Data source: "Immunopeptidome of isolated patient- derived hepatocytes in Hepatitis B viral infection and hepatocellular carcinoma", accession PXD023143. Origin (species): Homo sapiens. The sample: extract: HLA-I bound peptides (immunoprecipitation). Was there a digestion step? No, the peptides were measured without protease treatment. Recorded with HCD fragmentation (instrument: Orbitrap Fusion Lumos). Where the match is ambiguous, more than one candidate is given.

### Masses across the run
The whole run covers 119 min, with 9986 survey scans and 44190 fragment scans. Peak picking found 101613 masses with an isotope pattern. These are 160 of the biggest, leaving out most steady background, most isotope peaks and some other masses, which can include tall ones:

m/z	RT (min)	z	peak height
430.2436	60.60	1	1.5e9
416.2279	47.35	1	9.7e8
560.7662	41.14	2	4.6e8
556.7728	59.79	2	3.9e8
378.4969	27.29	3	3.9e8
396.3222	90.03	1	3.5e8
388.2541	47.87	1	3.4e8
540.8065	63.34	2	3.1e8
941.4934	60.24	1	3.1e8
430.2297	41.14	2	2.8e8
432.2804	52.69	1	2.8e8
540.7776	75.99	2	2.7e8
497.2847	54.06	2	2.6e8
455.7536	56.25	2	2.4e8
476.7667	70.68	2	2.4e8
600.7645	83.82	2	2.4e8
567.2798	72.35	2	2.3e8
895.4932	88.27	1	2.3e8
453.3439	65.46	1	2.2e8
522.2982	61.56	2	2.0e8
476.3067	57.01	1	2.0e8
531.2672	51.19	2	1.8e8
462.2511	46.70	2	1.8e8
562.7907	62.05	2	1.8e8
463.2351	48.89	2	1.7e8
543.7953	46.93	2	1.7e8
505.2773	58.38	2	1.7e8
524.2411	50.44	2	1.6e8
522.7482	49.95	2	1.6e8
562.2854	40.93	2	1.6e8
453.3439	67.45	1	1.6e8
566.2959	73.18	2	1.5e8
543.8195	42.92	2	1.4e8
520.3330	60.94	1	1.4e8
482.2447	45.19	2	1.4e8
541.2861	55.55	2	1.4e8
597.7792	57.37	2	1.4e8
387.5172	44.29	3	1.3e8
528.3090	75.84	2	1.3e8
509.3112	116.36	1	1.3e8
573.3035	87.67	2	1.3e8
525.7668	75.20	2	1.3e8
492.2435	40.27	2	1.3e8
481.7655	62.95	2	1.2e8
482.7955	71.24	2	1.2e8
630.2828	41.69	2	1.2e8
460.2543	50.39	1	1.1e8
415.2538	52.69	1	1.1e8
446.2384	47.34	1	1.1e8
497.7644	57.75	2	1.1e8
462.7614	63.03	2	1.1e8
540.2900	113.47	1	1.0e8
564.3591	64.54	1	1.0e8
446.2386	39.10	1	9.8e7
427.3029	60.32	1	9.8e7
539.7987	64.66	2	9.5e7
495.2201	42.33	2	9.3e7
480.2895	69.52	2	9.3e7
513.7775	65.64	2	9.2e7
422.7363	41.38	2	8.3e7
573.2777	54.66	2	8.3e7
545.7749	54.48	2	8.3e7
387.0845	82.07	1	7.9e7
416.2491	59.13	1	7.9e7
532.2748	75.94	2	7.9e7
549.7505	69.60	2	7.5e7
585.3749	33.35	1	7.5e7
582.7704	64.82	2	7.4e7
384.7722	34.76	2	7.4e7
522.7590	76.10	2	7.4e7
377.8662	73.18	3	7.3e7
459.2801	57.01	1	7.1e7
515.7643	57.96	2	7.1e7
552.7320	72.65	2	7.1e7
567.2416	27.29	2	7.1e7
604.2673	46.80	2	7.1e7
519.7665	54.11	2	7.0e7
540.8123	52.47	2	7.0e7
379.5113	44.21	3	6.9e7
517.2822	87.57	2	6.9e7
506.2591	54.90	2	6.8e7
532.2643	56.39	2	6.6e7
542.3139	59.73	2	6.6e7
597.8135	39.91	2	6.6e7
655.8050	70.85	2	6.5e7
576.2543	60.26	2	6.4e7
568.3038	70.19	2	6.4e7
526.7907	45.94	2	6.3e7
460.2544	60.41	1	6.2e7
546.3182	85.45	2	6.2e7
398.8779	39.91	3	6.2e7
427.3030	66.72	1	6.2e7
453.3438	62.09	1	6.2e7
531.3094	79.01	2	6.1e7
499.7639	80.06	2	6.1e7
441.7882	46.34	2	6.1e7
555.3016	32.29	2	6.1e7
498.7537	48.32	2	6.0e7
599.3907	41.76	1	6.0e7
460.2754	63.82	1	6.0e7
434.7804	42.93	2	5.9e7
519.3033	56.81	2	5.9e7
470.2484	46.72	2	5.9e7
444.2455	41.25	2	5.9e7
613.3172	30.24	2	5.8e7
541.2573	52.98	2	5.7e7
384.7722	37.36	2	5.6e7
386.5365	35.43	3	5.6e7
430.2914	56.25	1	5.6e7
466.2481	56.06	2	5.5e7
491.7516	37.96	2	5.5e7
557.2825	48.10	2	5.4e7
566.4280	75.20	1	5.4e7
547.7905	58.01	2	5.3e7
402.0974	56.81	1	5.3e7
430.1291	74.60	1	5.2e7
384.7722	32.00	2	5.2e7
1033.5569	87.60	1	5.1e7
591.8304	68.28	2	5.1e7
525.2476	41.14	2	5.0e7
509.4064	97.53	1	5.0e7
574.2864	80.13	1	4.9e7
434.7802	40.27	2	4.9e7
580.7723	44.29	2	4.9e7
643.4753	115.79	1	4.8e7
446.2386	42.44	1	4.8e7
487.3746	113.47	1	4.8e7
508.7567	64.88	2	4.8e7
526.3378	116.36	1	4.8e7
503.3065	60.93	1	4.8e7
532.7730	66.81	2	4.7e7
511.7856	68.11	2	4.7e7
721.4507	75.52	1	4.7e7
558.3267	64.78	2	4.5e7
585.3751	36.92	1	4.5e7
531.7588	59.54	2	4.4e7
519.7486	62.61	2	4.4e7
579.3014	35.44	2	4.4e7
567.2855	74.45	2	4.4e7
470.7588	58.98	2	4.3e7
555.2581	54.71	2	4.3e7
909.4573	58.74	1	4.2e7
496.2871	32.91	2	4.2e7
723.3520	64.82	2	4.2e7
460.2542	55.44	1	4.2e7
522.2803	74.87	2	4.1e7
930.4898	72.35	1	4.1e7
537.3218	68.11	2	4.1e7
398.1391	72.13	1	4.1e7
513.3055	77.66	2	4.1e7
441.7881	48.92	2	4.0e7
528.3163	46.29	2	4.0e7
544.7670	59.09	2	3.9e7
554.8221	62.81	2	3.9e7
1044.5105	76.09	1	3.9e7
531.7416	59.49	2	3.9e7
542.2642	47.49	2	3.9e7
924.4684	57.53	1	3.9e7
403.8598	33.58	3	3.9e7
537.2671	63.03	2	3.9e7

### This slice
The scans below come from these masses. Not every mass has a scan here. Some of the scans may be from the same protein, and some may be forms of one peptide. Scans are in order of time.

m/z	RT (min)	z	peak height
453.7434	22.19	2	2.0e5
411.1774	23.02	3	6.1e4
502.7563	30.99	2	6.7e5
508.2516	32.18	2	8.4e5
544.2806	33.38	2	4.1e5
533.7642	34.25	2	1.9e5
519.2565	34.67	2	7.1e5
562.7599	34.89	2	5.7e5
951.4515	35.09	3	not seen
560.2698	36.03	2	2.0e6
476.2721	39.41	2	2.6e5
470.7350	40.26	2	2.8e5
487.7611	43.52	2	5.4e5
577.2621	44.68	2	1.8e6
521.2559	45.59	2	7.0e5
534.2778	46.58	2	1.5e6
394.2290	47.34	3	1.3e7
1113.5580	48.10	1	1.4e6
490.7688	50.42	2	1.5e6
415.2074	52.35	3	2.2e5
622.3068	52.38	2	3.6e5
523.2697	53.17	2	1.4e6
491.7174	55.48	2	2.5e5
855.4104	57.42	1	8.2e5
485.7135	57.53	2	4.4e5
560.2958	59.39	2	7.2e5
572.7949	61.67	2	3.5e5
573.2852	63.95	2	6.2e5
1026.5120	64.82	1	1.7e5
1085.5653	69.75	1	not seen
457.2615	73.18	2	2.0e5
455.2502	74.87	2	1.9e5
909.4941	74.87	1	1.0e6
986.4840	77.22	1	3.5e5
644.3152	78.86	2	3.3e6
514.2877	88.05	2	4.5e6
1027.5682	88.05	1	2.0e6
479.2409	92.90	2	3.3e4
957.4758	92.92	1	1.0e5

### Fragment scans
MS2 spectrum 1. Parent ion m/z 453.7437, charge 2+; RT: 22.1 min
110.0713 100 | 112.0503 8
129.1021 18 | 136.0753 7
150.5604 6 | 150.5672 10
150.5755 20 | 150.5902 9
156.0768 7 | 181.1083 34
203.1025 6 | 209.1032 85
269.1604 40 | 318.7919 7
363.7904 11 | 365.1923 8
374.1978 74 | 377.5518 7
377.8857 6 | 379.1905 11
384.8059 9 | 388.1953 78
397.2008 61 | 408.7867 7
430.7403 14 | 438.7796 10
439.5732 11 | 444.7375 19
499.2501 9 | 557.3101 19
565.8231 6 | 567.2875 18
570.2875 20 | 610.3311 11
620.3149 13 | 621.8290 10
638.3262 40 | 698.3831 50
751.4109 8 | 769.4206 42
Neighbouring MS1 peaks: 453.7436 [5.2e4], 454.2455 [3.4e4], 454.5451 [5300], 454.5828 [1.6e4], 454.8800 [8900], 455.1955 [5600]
Peak labels: 110.0713 = imm H, 181.1083 = a2, 209.1032 = b2, 269.1604 = y2, 379.1905 = b7-H2O++, 388.1953 = b7++, 444.7375 = p-H2O++, 499.2501 = y4, 570.2875 = y5, 610.3311 = a6, 620.3149 = b6-H2O, 638.3262 = b6, 698.3831 = y6, 751.4109 = y7-H2O, 769.4206 = y7
Rank 1: HAKATEHL (0.99)

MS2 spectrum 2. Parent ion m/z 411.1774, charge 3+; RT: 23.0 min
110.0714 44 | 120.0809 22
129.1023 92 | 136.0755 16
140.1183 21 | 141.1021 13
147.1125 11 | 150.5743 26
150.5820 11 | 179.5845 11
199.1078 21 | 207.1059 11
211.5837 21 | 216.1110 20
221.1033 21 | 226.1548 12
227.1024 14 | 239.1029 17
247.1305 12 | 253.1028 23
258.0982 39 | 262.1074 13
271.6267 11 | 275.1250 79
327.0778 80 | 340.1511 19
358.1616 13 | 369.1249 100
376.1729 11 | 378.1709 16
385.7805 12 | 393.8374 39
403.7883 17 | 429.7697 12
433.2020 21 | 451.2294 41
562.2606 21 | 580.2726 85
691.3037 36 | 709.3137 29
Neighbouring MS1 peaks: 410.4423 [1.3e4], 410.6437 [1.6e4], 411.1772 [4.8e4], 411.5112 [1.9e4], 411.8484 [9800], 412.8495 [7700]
Peak labels: 110.0714 = imm H, 120.0809 = imm F, 211.5837 = b3++, 247.1305 = a2, 253.1028 = b4-H2O++, 262.1074 = b4++, 275.1250 = b2, 358.1616 = b3-CH4SO, 451.2294 = y3, 562.2606 = y4-H2O, 580.2726 = y4, 691.3037 = y5-H2O, 709.3137 = y5
Rank 1: HHM[+15.9949]TEEERF (0.99)

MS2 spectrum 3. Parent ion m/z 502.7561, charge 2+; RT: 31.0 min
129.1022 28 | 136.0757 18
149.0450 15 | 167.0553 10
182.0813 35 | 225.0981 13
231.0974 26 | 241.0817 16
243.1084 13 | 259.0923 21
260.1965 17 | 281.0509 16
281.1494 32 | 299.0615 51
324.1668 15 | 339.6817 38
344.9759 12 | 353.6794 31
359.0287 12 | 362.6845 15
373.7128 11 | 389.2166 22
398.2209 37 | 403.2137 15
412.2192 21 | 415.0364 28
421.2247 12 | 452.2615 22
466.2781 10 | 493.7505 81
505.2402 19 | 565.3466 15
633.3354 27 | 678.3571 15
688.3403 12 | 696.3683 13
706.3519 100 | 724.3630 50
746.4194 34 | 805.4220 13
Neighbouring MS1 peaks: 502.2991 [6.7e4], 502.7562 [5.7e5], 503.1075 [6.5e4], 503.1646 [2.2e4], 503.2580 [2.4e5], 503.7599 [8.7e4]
Peak labels: 136.0757 = imm Y, 182.0813 = y1, 225.0981 = internal SH, 231.0974 = a2, 241.0817 = b2-H2O, 259.0923 = b2, 281.1494 = y2, 324.1668 = internal SHV, 353.6794 = b6-H2O++, 362.6845 = b6++, 373.7128 = y6++, 403.2137 = b7-H2O++, 412.2192 = b7++, 452.2615 = internal KSHV, 466.2781 = internal LKSH, 493.7505 = p-H2O++, 505.2402 = y4, 633.3354 = y5, 696.3683 = a6, 706.3519 = b6-H2O, 724.3630 = b6, 746.4194 = y6, 805.4220 = b7-H2O
Rank 1: EELKSHVY (0.99)

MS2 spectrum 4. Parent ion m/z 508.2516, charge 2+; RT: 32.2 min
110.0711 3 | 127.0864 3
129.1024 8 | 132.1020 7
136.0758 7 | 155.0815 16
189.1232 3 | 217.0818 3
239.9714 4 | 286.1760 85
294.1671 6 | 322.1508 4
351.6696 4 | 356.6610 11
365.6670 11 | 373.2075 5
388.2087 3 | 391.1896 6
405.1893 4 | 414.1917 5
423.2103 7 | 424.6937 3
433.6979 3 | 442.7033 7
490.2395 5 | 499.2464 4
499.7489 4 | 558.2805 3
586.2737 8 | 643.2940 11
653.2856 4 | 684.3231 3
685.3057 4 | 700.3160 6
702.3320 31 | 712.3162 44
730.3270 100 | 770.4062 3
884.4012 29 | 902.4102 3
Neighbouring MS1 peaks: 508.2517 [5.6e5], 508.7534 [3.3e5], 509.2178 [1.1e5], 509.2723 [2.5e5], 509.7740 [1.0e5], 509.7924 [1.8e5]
Peak labels: 110.0711 = imm H, 127.0864 = internal PG-CO, 132.1020 = y1, 136.0758 = imm Y, 155.0815 = internal PG, 189.1232 = y2, 286.1760 = y3, 294.1671 = b2, 322.1508 = b5++, 356.6610 = b6-H2O++, 365.6670 = b6++, 373.2075 = y4, 405.1893 = b7-H2O++, 414.1917 = b7++, 423.2103 = b3, 433.6979 = b8-H2O++, 442.7033 = b8++, 499.2464 = p-H2O++, 499.7489 = p-H2O++ M+1, 558.2805 = a4, 586.2737 = b4, 643.2940 = b5, 702.3320 = a6, 712.3162 = b6-H2O, 730.3270 = b6, 884.4012 = b8
Rank 1: RHEYGSPGI (0.99)

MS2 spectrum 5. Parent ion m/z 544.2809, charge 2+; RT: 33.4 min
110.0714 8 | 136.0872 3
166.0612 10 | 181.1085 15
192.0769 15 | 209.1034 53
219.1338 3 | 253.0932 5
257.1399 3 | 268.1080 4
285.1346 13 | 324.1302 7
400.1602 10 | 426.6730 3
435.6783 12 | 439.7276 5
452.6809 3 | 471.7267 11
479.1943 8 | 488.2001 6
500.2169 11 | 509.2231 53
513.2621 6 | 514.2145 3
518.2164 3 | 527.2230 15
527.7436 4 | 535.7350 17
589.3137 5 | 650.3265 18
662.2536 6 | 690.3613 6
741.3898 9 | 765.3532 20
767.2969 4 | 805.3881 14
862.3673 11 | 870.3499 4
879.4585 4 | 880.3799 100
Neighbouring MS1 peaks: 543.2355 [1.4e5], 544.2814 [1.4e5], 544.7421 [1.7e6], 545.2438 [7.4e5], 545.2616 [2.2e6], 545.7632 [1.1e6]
Peak labels: 110.0714 = imm H, 181.1085 = a2, 209.1034 = b2, 324.1302 = b3, 879.4585 = y7
Rank 1: AHDKKDFNL (0.90)

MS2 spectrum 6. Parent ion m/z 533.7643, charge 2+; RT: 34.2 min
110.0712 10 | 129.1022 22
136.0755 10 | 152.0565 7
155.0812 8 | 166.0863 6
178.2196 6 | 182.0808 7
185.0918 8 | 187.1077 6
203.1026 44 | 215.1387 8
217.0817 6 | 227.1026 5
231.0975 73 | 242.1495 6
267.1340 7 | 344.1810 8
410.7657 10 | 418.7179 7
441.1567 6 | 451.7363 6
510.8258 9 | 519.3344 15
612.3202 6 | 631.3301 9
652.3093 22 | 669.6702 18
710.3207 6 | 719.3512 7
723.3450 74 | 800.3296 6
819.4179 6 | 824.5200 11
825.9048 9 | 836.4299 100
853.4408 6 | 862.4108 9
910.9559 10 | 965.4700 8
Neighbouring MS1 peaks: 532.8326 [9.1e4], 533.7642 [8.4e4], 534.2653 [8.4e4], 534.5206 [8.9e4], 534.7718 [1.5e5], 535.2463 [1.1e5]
Peak labels: 203.1026 = a2, 231.0975 = b2, 344.1810 = b3, 418.7179 = y7++, 723.3450 = y6, 836.4299 = y7, 965.4700 = y8
Rank 1: TEIM[+15.9949]SSNRI (0.75)

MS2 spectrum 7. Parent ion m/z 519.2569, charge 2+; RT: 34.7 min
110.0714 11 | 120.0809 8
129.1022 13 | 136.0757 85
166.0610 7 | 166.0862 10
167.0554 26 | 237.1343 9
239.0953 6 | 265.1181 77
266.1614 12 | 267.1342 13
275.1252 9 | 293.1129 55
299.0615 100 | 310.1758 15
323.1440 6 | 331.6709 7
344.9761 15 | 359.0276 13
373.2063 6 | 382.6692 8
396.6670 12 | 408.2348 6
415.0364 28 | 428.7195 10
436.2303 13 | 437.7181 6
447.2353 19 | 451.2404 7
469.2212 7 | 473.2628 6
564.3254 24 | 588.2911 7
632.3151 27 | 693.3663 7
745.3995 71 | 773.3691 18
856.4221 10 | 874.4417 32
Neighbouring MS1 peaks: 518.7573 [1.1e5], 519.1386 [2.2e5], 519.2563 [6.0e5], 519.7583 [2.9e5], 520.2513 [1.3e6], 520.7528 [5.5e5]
Peak labels: 110.0714 = imm H, 136.0757 = imm Y, 265.1181 = a2, 266.1614 = internal HK, 293.1129 = b2, 310.1758 = y2, 323.1440 = internal NAH, 373.2063 = y6++, 428.7195 = b7++, 436.2303 = internal INAH, 447.2353 = y3, 451.2404 = internal NAHK, 632.3151 = y5, 745.3995 = y6, 874.4417 = y7
Rank 1: YEINAHKY (0.99)

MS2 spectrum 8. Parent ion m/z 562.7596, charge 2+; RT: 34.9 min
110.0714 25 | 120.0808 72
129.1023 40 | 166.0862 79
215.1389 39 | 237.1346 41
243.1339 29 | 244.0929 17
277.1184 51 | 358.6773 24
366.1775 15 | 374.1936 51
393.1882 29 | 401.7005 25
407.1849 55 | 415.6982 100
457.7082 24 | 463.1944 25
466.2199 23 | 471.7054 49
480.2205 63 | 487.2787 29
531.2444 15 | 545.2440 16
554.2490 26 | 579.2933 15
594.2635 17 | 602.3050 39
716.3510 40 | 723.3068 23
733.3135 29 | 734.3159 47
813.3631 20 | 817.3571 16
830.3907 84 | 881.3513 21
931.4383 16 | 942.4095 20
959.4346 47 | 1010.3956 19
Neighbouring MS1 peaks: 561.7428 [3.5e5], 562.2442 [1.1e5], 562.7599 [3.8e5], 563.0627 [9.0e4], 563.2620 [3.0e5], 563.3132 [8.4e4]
Peak labels: 110.0714 = imm H, 120.0808 = imm F, 166.0862 = y1, 237.1346 = b2, 244.0929 = internal NE, 277.1184 = y2-H2O, 358.6773 = b6++, 366.1775 = internal HLD, 374.1936 = b3, 407.1849 = b7-NH3++, 415.6982 = b7++, 471.7054 = b8-NH3++, 480.2205 = b8++, 487.2787 = b4, 554.2490 = p-NH3++, 602.3050 = b5, 716.3510 = b6, 733.3135 = y6-H2O, 813.3631 = b7-NH3, 830.3907 = b7, 931.4383 = a8, 942.4095 = b8-NH3, 959.4346 = b8
Rank 1: VHHLDNNEF (0.99)

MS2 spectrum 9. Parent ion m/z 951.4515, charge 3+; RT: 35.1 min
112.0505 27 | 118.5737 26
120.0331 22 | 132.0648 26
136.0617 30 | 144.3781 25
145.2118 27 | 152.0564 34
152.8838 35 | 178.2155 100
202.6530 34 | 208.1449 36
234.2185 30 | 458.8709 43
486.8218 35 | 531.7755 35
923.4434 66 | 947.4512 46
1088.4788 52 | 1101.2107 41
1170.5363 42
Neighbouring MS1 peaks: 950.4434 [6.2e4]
Peak labels: -
Rank 1: unidentified

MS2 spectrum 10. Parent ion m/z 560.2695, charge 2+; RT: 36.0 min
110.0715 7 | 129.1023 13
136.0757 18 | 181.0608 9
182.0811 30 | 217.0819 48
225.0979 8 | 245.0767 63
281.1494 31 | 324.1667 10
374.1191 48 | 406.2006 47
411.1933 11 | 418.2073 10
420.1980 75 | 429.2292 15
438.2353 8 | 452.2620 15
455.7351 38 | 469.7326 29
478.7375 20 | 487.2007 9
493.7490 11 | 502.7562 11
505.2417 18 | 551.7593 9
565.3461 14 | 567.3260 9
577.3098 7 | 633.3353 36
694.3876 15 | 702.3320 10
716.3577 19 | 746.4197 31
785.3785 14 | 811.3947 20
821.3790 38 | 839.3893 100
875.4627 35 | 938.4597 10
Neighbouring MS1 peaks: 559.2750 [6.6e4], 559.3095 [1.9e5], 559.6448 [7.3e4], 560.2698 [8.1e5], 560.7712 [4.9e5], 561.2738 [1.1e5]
Compared with scan 3, this peptide measures about 115.03 Da heavier. Shared peaks include scan 3's y1, y2, y4, y5 and y6. Shifted by that mass, divided by the ion's charge: that scan's b2 to 374.1191 (b3 here), b6 to 839.3893 (b7 here), b6++ to 420.1980 (b7++ here), b7++ to 469.7326 (b8++ here).
Peak labels: 110.0715 = imm H, 136.0757 = imm Y, 182.0811 = y1, 217.0819 = a2, 225.0979 = internal SH, 245.0767 = b2, 281.1494 = y2, 324.1667 = internal SHV, 374.1191 = b3, 411.1933 = b7-H2O++, 418.2073 = y3, 420.1980 = b7++, 429.2292 = y7-H2O++, 438.2353 = y7++, 452.2620 = internal KSHV, 469.7326 = b8++, 487.2007 = b4, 493.7490 = y8-H2O++, 502.7562 = y8++, 505.2417 = y4, 551.7593 = p-NH3++, 633.3353 = y5, 702.3320 = b6, 746.4197 = y6, 811.3947 = a7, 821.3790 = b7-H2O, 839.3893 = b7, 875.4627 = y7, 938.4597 = b8
Rank 1: DEELKSHVY (0.99)

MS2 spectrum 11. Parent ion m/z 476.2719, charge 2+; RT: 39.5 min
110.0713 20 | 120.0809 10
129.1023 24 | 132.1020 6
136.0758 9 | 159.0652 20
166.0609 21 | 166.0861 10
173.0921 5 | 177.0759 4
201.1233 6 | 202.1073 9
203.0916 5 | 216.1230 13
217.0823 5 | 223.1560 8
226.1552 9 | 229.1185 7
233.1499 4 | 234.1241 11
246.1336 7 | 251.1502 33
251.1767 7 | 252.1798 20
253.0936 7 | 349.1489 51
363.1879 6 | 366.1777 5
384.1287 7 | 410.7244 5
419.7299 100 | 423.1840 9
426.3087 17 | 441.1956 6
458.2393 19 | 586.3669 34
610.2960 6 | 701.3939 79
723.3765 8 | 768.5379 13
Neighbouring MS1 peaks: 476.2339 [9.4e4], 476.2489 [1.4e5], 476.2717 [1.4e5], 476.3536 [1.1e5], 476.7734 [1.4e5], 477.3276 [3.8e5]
Peak labels: 110.0713 = imm H, 132.1020 = y1, 223.1560 = a2, 251.1502 = b2, 253.0936 = internal HD, 366.1777 = b3, 410.7244 = b8++, 419.7299 = y8++, 586.3669 = y6, 701.3939 = y7
Rank 1: IHDGLARGI (0.85)

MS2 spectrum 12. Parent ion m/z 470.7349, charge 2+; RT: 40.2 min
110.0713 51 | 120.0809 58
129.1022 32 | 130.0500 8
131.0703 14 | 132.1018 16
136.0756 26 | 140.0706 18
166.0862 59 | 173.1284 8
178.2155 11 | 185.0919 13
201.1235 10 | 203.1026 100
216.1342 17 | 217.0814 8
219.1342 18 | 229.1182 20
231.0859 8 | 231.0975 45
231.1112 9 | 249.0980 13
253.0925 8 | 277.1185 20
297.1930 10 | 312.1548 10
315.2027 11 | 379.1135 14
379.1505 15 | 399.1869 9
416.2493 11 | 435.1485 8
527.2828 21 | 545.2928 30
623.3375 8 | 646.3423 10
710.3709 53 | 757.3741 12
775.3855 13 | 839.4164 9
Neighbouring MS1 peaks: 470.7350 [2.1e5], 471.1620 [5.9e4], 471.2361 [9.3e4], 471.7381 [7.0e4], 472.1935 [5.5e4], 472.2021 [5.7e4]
Peak labels: 120.0809 = imm F, 166.0862 = y1, 173.1284 = internal VT-CO, 201.1235 = internal VT, 203.1026 = a2, 216.1342 = internal SK, 217.0814 = internal ES, 231.0975 = b2, 277.1185 = y2-H2O, 297.1930 = internal SKV-H2O, 315.2027 = internal SKV, 416.2493 = internal SKVT, 527.2828 = b5-H2O, 545.2928 = b5, 623.3375 = y5, 646.3423 = b6, 710.3709 = y6, 757.3741 = b7-H2O, 775.3855 = b7, 839.4164 = y7
Rank 1: TESKVTEF (0.99)

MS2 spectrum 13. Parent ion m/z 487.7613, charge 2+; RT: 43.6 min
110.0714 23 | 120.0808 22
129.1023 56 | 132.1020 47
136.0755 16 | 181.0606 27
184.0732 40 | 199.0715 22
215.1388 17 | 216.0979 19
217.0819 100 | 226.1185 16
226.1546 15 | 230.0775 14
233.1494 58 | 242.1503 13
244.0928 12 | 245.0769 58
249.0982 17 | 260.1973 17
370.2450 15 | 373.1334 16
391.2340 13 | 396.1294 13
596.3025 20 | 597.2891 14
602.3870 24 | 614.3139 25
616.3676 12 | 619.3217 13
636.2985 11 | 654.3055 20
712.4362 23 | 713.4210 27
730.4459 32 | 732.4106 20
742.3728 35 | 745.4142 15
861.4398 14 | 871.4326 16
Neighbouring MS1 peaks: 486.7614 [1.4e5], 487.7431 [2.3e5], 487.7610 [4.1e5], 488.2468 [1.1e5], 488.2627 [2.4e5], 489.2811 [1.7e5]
Peak labels: 132.1020 = y1, 215.1388 = y2-H2O, 217.0819 = a2, 233.1494 = y2, 242.1503 = internal LQ, 245.0769 = b2, 370.2450 = internal QKL, 373.1334 = b3, 596.3025 = b5-H2O, 597.2891 = b5-NH3, 602.3870 = y5, 614.3139 = b5, 712.4362 = y6-H2O, 713.4210 = y6-NH3, 730.4459 = y6, 742.3728 = b6
Rank 1: DEQKLQTL (0.99)

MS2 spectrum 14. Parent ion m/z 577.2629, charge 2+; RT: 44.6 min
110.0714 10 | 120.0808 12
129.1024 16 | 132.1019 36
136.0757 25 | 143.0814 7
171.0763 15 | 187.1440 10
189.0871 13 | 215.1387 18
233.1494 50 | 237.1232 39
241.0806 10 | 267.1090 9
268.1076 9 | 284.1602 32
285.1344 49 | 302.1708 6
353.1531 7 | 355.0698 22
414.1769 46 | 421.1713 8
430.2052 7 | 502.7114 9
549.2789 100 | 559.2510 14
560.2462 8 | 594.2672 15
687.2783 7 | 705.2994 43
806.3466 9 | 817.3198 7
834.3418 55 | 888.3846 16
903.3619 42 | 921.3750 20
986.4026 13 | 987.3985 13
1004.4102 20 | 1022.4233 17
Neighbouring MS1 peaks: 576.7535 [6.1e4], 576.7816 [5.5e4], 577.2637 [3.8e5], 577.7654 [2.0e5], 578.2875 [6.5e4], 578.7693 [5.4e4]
Peak labels: 110.0714 = imm H, 120.0808 = imm F, 132.1019 = y1, 136.0757 = imm Y, 171.0763 = internal ST-H2O, 189.0871 = internal ST, 215.1387 = y2-H2O, 233.1494 = y2, 267.1090 = internal HE, 285.1344 = b2, 302.1708 = y3-H2O, 353.1531 = b5++, 414.1769 = b3, 421.1713 = internal EYQ, 502.7114 = b8-H2O++, 705.2994 = b5, 806.3466 = a6, 817.3198 = b6-NH3, 834.3418 = b6, 903.3619 = b7-H2O, 921.3750 = b7, 1004.4102 = b8-H2O, 1022.4233 = b8
Rank 1: FHEYQESTI (0.99)

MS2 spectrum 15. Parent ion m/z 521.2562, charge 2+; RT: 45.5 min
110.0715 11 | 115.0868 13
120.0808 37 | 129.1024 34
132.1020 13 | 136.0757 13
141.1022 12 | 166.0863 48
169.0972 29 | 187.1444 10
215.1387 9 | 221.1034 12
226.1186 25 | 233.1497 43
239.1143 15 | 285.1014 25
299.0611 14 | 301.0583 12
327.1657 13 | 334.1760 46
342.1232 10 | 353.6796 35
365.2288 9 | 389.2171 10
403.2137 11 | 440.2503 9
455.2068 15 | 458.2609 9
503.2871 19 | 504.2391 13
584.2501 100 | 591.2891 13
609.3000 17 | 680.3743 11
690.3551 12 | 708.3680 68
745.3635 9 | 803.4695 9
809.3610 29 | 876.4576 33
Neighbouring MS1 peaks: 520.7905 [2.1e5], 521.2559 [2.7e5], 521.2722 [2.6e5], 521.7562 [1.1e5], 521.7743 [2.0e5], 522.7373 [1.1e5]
Peak labels: 110.0715 = imm H, 132.1020 = y1, 215.1387 = y2-H2O, 221.1034 = b2-CH4SO, 233.1497 = y2, 285.1014 = b2, 327.1657 = internal PQT, 342.1232 = b3, 440.2503 = y4-H2O, 455.2068 = b4, 458.2609 = y4, 584.2501 = b5, 745.3635 = b7-CH4SO, 809.3610 = b7, 876.4576 = y8-H2O
Rank 1: M[+15.9949]HGLEPQTI (0.99)
Probably co-isolated: KHVEDVPAF/2 at m/z 521.27, with 166.0863 = y1, 334.1760 = y3, 365.2288 = b3, 609.3000 = b5, 708.3680 = b6

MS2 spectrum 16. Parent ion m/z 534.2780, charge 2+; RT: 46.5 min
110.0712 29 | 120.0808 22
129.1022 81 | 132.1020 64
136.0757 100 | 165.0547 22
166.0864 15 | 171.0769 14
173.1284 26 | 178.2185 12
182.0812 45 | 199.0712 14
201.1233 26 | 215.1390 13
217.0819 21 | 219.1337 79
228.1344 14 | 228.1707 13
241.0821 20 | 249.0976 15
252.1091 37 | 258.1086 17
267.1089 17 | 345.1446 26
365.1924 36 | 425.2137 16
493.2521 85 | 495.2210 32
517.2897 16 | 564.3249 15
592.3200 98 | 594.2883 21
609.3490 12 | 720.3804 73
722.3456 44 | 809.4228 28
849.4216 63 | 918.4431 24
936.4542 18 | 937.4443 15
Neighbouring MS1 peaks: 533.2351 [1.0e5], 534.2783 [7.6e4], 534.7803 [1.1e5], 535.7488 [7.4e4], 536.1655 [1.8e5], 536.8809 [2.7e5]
Peak labels: 110.0712 = imm H, 132.1020 = y1, 199.0712 = internal ES-H2O, 201.1233 = y2-H2O, 217.0819 = internal ES, 219.1337 = y2, 228.1344 = internal QV, 252.1091 = b2, 258.1086 = internal QE, 365.1924 = b3, 425.2137 = b7++, 493.2521 = b4, 564.3249 = a5, 592.3200 = b5, 720.3804 = b6, 849.4216 = b7, 918.4431 = b8-H2O, 936.4542 = b8
Rank 1: NHLQVQESL (0.99)

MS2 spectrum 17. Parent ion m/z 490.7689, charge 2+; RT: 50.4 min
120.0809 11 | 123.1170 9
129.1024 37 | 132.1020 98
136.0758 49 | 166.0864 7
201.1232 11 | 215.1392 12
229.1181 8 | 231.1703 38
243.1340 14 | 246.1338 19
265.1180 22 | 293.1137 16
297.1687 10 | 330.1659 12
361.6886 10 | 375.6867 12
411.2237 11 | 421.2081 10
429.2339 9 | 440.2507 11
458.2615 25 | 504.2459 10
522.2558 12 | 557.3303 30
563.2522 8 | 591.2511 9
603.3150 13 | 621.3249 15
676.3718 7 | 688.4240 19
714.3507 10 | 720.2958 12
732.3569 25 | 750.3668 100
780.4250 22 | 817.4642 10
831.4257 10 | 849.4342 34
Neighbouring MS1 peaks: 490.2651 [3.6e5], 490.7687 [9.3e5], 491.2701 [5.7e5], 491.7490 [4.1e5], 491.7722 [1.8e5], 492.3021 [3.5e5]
Peak labels: 132.1020 = y1, 136.0758 = imm Y, 201.1232 = internal TV, 229.1181 = internal VE, 231.1703 = y2, 265.1180 = a2, 293.1137 = b2, 330.1659 = internal TVE, 375.6867 = b6++, 421.2081 = b3, 429.2339 = internal TVEV, 458.2615 = internal EKTV, 504.2459 = b4-H2O, 522.2558 = b4, 603.3150 = b5-H2O, 621.3249 = b5, 688.4240 = y6, 732.3569 = b6-H2O, 750.3668 = b6, 817.4642 = y7, 831.4257 = b7-H2O, 849.4342 = b7
Rank 1: YEKTVEVL (0.99)

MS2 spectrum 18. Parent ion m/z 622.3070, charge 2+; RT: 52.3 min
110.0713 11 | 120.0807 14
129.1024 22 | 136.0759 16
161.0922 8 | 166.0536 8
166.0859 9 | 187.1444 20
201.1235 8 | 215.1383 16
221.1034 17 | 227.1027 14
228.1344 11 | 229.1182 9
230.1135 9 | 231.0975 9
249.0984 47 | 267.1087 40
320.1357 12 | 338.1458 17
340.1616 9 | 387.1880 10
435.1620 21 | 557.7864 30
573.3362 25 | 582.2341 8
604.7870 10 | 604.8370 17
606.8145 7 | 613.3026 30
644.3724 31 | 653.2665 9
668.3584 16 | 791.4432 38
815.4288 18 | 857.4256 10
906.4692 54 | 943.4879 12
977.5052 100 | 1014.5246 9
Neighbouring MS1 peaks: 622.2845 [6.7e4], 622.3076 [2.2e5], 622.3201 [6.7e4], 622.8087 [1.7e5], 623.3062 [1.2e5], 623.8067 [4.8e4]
Peak labels: 110.0713 = imm H, 120.0807 = imm F, 201.1235 = internal VE-CO, 228.1344 = internal AGV, 229.1182 = internal VE, 249.0984 = b2-H2O, 267.1087 = b2, 320.1357 = b3-H2O, 338.1458 = b3, 435.1620 = b4-H2O, 557.7864 = y10++, 573.3362 = y5, 582.2341 = b5-H2O, 613.3026 = p-H2O++, 644.3724 = y6, 653.2665 = b6-H2O, 791.4432 = y7, 906.4692 = y8, 977.5052 = y9
Rank 1: EHADFAGVERL (0.99)

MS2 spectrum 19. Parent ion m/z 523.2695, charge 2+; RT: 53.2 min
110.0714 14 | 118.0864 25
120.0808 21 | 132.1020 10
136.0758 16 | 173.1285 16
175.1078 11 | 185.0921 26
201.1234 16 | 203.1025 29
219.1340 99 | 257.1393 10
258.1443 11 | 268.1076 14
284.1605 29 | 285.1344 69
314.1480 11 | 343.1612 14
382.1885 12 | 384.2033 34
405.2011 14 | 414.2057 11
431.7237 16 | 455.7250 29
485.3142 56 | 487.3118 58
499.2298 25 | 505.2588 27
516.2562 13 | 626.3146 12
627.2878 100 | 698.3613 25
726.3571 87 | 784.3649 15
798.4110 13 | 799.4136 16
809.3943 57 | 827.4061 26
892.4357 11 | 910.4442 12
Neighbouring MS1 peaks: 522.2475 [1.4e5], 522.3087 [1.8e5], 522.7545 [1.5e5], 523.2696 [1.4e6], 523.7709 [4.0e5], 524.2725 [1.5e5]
Peak labels: 110.0714 = imm H, 118.0864 = y1, 120.0808 = imm F, 175.1078 = internal TT-CO, 185.0921 = internal TT-H2O, 201.1234 = y2-H2O, 203.1025 = internal TT, 219.1340 = y2, 257.1393 = a2, 285.1344 = b2, 314.1480 = b5++, 343.1612 = internal VDQ, 384.2033 = b3, 405.2011 = b7-H2O++, 414.2057 = b7++, 455.7250 = b8-H2O++, 499.2298 = b4, 627.2878 = b5, 698.3613 = a6, 726.3571 = b6, 799.4136 = a7, 809.3943 = b7-H2O, 827.4061 = b7, 910.4442 = b8-H2O
Rank 1: FHVDQVTTV (0.99)

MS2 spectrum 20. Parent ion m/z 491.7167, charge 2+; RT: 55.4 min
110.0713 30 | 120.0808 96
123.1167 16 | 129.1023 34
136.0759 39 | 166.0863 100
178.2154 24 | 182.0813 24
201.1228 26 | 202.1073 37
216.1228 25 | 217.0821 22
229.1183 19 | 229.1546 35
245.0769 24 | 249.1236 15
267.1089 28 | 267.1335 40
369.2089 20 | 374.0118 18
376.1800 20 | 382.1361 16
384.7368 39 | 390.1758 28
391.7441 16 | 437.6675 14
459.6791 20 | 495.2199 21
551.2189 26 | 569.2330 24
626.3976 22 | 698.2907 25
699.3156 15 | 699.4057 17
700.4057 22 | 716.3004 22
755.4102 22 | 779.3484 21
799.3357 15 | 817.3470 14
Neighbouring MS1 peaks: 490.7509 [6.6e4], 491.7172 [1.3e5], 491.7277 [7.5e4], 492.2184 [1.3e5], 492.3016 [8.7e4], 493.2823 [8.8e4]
Peak labels: 110.0713 = imm H, 120.0808 = imm F, 166.0863 = y1, 249.1236 = y2-H2O, 267.1089 = b2, 267.1335 = y2, 551.2189 = b5-H2O, 569.2330 = b5, 698.2907 = b6-H2O, 716.3004 = b6, 799.3357 = b7-H2O, 817.3470 = b7
Rank 1: EHSQSFTF (0.98)

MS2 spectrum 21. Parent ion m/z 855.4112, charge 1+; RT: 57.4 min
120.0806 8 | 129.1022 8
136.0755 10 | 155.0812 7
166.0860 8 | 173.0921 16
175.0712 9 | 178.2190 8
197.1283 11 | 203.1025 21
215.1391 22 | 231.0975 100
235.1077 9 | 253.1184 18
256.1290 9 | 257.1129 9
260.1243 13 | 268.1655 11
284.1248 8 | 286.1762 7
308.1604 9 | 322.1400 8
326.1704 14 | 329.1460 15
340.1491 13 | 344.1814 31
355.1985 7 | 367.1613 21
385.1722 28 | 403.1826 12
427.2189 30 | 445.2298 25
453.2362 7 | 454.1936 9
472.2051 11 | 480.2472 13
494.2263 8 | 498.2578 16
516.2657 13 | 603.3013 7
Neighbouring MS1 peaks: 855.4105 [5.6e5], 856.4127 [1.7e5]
Peak labels: 120.0806 = imm F, 155.0812 = internal TA-H2O, 166.0860 = y1, 173.0921 = internal TA, 175.0712 = internal SS, 197.1283 = internal IT-H2O, 203.1025 = a2, 215.1391 = internal IT, 231.0975 = b2, 235.1077 = y2-H2O, 253.1184 = y2, 260.1243 = internal TAS, 268.1655 = internal ITA-H2O, 286.1762 = internal ITA, 322.1400 = y3-H2O, 340.1491 = y3, 344.1814 = b3, 427.2189 = b4-H2O, 445.2298 = b4, 494.2263 = y5-H2O, 498.2578 = b5-H2O, 516.2657 = b5, 603.3013 = b6
Rank 1: TEITASSF (0.99)

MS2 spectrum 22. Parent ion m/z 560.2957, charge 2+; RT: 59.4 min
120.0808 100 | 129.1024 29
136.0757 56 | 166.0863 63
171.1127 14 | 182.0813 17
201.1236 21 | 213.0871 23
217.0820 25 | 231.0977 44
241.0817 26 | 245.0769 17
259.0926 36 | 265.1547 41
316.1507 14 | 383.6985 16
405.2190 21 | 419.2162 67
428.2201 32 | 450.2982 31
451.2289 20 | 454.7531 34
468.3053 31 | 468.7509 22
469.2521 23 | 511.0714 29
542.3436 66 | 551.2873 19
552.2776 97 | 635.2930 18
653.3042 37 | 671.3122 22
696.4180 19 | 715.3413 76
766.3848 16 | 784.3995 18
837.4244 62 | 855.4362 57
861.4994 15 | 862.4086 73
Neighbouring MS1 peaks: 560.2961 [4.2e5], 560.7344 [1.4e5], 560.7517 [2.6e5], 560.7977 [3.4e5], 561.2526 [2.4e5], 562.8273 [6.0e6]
Peak labels: 120.0808 = imm F, 166.0863 = y1, 171.1127 = internal AV, 231.0977 = a2, 241.0817 = b2-H2O, 259.0926 = b2, 265.1547 = y2, 383.6985 = b6-H2O++, 419.2162 = b7-H2O++, 428.2201 = b7++, 468.7509 = b8-H2O++, 469.2521 = b8-H2O++ M+1, 551.2873 = p-H2O++, 653.3042 = b5-H2O, 671.3122 = b5, 766.3848 = b6-H2O, 784.3995 = b6, 837.4244 = b7-H2O, 855.4362 = b7, 861.4994 = y7
Rank 1: EEFKHIAVF (0.99)
Probably co-isolated: EEFYTERF/2 at m/z 560.75, with 451.2289 = y3, 552.2776 = y4, 715.3413 = y5, 862.4086 = y6

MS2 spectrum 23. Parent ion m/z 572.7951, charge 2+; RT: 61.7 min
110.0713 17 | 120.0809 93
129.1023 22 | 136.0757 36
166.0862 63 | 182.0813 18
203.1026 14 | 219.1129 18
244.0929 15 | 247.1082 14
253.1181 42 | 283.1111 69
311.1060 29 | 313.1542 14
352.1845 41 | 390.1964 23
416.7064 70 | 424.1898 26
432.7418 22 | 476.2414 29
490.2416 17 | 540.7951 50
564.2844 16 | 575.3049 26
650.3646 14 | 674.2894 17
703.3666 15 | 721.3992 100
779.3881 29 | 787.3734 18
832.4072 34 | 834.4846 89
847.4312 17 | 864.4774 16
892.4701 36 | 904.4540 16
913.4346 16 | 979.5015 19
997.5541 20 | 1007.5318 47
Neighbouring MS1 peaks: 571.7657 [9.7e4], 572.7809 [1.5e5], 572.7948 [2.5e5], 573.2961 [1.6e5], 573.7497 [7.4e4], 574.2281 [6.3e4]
Peak labels: 120.0809 = imm F, 136.0757 = imm Y, 166.0862 = y1, 247.1082 = b2-CH4SO, 253.1181 = y2, 283.1111 = a2, 311.1060 = b2, 390.1964 = b6++, 424.1898 = b3, 540.7951 = p-CH4SO++, 564.2844 = p-NH3++, 650.3646 = y5, 721.3992 = y6, 779.3881 = b6, 834.4846 = y7, 864.4774 = a7, 892.4701 = b7, 979.5015 = b8, 997.5541 = y8
Rank 1: M[+15.9949]YIARQLSF (0.99)

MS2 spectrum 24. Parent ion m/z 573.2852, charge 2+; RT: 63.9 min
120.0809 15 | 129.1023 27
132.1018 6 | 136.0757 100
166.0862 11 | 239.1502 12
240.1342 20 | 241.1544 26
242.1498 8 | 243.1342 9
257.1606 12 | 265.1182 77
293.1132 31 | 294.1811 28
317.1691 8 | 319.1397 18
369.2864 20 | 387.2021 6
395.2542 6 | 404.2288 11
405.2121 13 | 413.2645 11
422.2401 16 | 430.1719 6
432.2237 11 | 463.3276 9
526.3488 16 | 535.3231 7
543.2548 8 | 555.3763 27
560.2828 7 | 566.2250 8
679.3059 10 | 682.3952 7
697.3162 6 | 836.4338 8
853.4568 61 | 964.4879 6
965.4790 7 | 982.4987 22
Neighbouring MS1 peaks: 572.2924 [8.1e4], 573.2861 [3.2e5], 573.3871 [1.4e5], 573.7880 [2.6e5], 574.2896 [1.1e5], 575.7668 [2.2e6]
Peak labels: 120.0809 = imm F, 136.0757 = imm Y, 166.0862 = y1, 242.1498 = internal IQ, 257.1606 = internal QK, 265.1182 = a2, 293.1132 = b2, 294.1811 = y2, 319.1397 = internal GNF, 404.2288 = y3-H2O, 405.2121 = y3-NH3, 422.2401 = y3, 432.2237 = internal GNFI, 535.3231 = y4, 682.3952 = y5, 836.4338 = y7-NH3, 853.4568 = y7, 964.4879 = y8-H2O, 965.4790 = y8-NH3, 982.4987 = y8
Rank 1: YEGNFIQKF (0.99)

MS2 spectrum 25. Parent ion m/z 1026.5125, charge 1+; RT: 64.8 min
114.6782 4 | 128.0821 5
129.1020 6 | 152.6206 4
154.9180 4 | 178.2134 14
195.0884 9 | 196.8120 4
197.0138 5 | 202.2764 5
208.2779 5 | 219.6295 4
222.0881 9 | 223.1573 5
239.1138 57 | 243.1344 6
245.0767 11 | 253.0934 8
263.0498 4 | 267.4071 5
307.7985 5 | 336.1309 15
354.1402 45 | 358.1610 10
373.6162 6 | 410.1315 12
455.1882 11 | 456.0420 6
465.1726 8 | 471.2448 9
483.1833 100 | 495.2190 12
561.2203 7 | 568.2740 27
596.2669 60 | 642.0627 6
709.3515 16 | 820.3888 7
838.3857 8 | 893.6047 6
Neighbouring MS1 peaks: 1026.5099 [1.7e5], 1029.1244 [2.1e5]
Peak labels: 239.1138 = b2, 243.1344 = internal EI, 245.0767 = internal DE, 253.0934 = internal HD, 354.1402 = b3, 358.1610 = internal DEI, 455.1882 = a4, 465.1726 = b4-H2O, 471.2448 = internal DEIL, 483.1833 = b4, 495.2190 = internal HDEI, 568.2740 = a5, 596.2669 = b5, 709.3515 = b6, 820.3888 = b7-H2O, 838.3857 = b7
Rank 1: THDEILEGL (0.99)

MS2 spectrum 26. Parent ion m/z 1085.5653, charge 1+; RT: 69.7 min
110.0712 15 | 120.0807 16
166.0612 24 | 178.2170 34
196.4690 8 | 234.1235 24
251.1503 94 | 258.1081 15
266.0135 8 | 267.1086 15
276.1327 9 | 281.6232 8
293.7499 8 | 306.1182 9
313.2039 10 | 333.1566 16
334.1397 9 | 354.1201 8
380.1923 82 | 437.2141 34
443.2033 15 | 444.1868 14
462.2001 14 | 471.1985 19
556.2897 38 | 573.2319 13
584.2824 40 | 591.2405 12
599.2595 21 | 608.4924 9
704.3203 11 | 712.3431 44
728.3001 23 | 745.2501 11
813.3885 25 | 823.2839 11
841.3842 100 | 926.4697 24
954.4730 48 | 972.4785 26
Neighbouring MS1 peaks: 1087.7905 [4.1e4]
Peak labels: 110.0712 = imm H, 120.0807 = imm F, 251.1503 = b2, 258.1081 = internal QE, 267.1086 = internal HE, 276.1327 = internal FQ, 333.1566 = internal GFQ, 334.1397 = internal EGF, 380.1923 = b3, 437.2141 = b4, 462.2001 = internal EGFQ, 471.1985 = internal HEGF, 556.2897 = a5, 584.2824 = b5, 712.3431 = b6, 813.3885 = a7, 841.3842 = b7, 926.4697 = a8, 954.4730 = b8, 972.4785 = y8
Rank 1: IHEGFQELL (0.99)

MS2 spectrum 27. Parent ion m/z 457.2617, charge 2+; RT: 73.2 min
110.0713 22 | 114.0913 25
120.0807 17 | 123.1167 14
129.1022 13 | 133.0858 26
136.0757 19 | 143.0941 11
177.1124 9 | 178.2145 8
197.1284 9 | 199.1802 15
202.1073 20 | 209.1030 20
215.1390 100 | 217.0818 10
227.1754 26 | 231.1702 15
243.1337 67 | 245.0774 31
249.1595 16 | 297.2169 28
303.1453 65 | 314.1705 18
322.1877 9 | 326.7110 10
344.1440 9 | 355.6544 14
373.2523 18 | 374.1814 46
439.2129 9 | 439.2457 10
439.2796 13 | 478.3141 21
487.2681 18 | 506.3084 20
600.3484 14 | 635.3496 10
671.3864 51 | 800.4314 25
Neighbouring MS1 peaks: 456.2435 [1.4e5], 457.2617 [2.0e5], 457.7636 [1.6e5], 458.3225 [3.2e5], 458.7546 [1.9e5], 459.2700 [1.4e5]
Peak labels: 110.0713 = imm H, 120.0807 = imm F, 199.1802 = internal LI-CO, 209.1030 = internal AH, 215.1390 = a2, 227.1754 = internal LI, 243.1337 = b2, 303.1453 = y2, 314.1705 = b3, 322.1877 = internal IAH, 374.1814 = y3, 487.2681 = y4, 600.3484 = y5, 671.3864 = y6, 800.4314 = y7
Rank 1: LEALIAHF (0.95)

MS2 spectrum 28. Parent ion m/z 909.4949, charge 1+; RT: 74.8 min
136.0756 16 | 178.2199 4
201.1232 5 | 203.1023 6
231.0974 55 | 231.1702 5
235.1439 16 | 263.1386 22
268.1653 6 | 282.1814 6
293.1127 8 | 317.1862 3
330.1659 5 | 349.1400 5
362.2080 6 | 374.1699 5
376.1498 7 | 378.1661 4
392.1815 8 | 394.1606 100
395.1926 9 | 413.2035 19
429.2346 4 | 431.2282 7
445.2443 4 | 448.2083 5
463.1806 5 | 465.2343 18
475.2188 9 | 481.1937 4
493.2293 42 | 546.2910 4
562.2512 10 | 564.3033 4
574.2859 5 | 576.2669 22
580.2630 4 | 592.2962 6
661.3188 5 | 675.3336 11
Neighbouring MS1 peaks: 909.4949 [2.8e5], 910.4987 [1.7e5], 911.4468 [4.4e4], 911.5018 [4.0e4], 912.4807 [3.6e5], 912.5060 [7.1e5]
Peak labels: 136.0756 = imm Y, 201.1232 = internal SI, 203.1023 = a2, 231.0974 = b2, 231.1702 = y2, 235.1439 = internal YV-CO, 263.1386 = internal YV, 293.1127 = internal EY, 362.2080 = internal YVV, 374.1699 = internal EYV-H2O, 392.1815 = internal EYV, 394.1606 = b3, 465.2343 = a4, 475.2188 = b4-H2O, 493.2293 = b4, 564.3033 = a5, 574.2859 = b5-H2O, 592.2962 = b5, 661.3188 = b6-H2O
Rank 1: TEYVVSIV (0.99)

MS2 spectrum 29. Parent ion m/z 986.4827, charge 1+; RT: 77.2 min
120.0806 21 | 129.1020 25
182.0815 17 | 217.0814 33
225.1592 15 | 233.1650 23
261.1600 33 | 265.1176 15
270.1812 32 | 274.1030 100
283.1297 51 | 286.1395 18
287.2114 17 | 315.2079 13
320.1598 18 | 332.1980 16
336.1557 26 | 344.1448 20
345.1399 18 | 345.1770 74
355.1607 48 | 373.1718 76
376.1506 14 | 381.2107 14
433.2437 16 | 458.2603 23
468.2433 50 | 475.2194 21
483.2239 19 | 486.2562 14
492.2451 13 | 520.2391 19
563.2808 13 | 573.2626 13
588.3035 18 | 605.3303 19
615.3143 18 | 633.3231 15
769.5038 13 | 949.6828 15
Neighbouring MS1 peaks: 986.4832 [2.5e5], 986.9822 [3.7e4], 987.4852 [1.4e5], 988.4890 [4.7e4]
Peak labels: 120.0806 = imm F, 182.0815 = y1, 217.0814 = b2, 233.1650 = internal LF-CO, 261.1600 = internal LF, 265.1176 = y2-H2O, 270.1812 = internal GVL, 274.1030 = b3, 283.1297 = y2, 286.1395 = internal EGV, 320.1598 = internal FAT, 332.1980 = internal LFA, 336.1557 = y3-H2O, 345.1770 = a4, 355.1607 = b4-H2O, 373.1718 = b4, 433.2437 = internal LFAT, 458.2603 = a5, 468.2433 = b5-H2O, 483.2239 = y4-H2O, 486.2562 = b5, 605.3303 = a6, 615.3143 = b6-H2O, 633.3231 = b6
Rank 1: SEGVLFATY (0.99)

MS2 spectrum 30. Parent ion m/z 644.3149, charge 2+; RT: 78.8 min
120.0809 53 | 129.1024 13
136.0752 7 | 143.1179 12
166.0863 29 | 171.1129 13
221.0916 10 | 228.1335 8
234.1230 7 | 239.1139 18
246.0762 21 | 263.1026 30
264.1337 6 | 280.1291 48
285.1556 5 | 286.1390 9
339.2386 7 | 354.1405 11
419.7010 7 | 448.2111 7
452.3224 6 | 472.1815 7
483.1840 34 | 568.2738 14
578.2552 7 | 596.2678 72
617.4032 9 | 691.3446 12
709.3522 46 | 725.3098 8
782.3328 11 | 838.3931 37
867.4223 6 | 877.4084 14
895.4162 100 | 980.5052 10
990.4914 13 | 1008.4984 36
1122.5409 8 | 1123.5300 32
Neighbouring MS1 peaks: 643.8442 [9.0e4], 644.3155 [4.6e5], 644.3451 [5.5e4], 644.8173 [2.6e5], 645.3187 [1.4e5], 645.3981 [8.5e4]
Compared with scan 25, this peptide measures about 261.11 Da heavier. Shared peaks include scan 25's b2, b3, b4, b5, b6 and b7.
Peak labels: 120.0809 = imm F, 143.1179 = internal GL-CO, 166.0863 = y1, 171.1129 = internal GL, 228.1335 = internal LN, 239.1139 = b2, 263.1026 = y2-NH3, 280.1291 = y2, 285.1556 = internal GLN, 354.1405 = b3, 419.7010 = b7++, 448.2111 = b8++, 483.1840 = b4, 568.2738 = a5, 578.2552 = b5-H2O, 596.2678 = b5, 691.3446 = b6-H2O, 709.3522 = b6, 838.3931 = b7, 867.4223 = a8, 877.4084 = b8-H2O, 895.4162 = b8, 980.5052 = a9, 990.4914 = b9-H2O, 1008.4984 = b9, 1122.5409 = b10
Rank 1: THDEILEGLNF (0.99)

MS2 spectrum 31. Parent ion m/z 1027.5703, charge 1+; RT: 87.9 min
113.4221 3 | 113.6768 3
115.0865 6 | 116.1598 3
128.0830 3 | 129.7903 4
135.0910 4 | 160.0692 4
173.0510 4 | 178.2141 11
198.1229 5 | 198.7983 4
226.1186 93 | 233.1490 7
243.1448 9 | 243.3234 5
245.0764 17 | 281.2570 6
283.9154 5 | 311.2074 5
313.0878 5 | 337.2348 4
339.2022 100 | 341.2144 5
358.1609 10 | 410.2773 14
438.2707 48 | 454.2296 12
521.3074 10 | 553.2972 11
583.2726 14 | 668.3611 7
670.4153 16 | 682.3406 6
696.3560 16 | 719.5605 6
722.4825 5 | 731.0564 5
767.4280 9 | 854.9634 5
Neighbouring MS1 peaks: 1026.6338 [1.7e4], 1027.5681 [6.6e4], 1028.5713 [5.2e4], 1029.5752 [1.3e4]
Peak labels: 233.1490 = y2, 245.0764 = b2, 358.1609 = b3, 583.2726 = b5, 668.3611 = a6, 670.4153 = y6, 696.3560 = b6
Rank 1: DELPQLVTL (0.99)

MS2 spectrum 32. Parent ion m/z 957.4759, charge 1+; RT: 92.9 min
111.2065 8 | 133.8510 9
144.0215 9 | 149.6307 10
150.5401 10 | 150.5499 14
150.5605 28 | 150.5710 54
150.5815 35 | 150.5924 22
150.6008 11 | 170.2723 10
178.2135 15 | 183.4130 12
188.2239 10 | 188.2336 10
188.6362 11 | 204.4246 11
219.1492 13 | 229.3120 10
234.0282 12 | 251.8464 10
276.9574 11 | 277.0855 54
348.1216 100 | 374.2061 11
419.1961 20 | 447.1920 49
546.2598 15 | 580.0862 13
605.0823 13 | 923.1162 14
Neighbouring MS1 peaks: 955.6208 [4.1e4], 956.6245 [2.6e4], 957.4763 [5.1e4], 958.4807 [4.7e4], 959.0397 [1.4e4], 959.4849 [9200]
Peak labels: 277.0855 = b2, 348.1216 = b3, 419.1961 = a4, 447.1920 = b4, 546.2598 = b5
Rank 1: M[+15.9949]EAVVFVF (0.99)

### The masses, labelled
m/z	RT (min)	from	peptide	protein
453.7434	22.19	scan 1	HAKATEHL	APOA1
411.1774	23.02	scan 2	HHM[+15.9949]TEEERF	ITPRID2
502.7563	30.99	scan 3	EELKSHVY	UNC13B
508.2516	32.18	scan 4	RHEYGSPGI	CYFIP1 (or a close relative)
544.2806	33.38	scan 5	AHDKKDFNL	ERBIN
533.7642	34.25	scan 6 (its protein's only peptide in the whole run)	TEIM[+15.9949]SSNRI (uncertain)	MUC16, if the peptide is right (rests on one peptide)
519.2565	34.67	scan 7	YEINAHKY	METTL2A (or a close relative)
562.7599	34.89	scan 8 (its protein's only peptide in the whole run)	VHHLDNNEF	UBE2O (rests on one peptide)
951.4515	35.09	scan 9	unknown	-
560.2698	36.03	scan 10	DEELKSHVY	UNC13B
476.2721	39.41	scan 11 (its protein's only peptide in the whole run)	IHDGLARGI	RPS12 (rests on one peptide)
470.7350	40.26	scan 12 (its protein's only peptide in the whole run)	TESKVTEF	PIBF1 (rests on one peptide)
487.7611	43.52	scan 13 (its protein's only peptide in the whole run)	DEQKLQTL	EHBP1 (rests on one peptide)
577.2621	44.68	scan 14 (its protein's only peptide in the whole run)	FHEYQESTI	RAB5B (or a close relative) (rests on one peptide)
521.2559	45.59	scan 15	M[+15.9949]HGLEPQTI	EIF5B
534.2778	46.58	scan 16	NHLQVQESL	ITPRID2
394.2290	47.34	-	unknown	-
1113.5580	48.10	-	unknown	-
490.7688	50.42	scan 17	YEKTVEVL	CYFIP1 (or a close relative)
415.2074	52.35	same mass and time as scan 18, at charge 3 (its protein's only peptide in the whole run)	EHADFAGVERL	CCT2 (rests on one peptide)
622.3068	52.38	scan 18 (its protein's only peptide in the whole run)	EHADFAGVERL	CCT2 (rests on one peptide)
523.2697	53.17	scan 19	FHVDQVTTV	SERPINA1
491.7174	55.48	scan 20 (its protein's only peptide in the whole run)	EHSQSFTF	RIC8A (rests on one peptide)
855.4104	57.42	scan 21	TEITASSF	FN1
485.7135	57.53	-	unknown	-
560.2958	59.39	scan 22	EEFKHIAVF	EIF5B
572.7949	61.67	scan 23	M[+15.9949]YIARQLSF	SBNO2 (or a close relative)
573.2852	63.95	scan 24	YEGNFIQKF	GCKR
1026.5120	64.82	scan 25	THDEILEGL	SERPINA1
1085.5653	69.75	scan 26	IHEGFQELL	SERPINA1
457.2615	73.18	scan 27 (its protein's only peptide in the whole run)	LEALIAHF	KLHDC4 (rests on one peptide)
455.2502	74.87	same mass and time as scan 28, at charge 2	TEYVVSIV	FN1
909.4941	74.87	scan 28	TEYVVSIV	FN1
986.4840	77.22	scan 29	SEGVLFATY	SBNO2
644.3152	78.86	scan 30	THDEILEGLNF	SERPINA1
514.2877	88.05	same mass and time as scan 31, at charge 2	DELPQLVTL	FN1
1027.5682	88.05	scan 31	DELPQLVTL	FN1
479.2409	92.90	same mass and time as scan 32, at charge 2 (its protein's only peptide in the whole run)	M[+15.9949]EAVVFVF	CNIH4 (rests on one peptide)
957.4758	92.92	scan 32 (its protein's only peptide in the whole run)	M[+15.9949]EAVVFVF	CNIH4 (rests on one peptide)

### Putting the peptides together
- Scans 2 and 16: 2 peptides of Protein ITPRID2 (ITPRID2, P28290). These scans cover residues 522-530 and 991-999 of its 1259 residues.
- Scans 3 and 10: 2 peptides of Protein unc-13 homolog B (UNC13B, O14795). These scans cover residues 453-461 of its 1591 residues.
- Scans 4 and 17: 2 peptides of Cytoplasmic FMR1-interacting protein 1 (CYFIP1, Q7L576). These scans cover residues 108-115 and 964-972 of its 1253 residues. Each could also come from a close relative.
- Scans 15 and 22: 2 peptides of Eukaryotic translation initiation factor 5B (EIF5B, O60841). These scans cover residues 730-738 and 1082-1090 of its 1220 residues.
- Scans 19, 25, 26 and 30: 4 peptides of Alpha-1-antitrypsin (SERPINA1, P01009). These scans cover residues 96-106, 116-124 and 232-240 of its 418 residues.
- Scans 21, 28 and 31: 3 peptides of Fibronectin (FN1, P02751). These scans cover residues 729-736, 1513-1520 and 2083-2091 of its 2477 residues.
- Scans 23 and 29: 2 peptides of Protein strawberry notch homolog 2 (SBNO2, Q9Y2G9). These scans cover residues 344-352 and 475-483 of its 1366 residues. 1 of the peptides could also come from a close relative.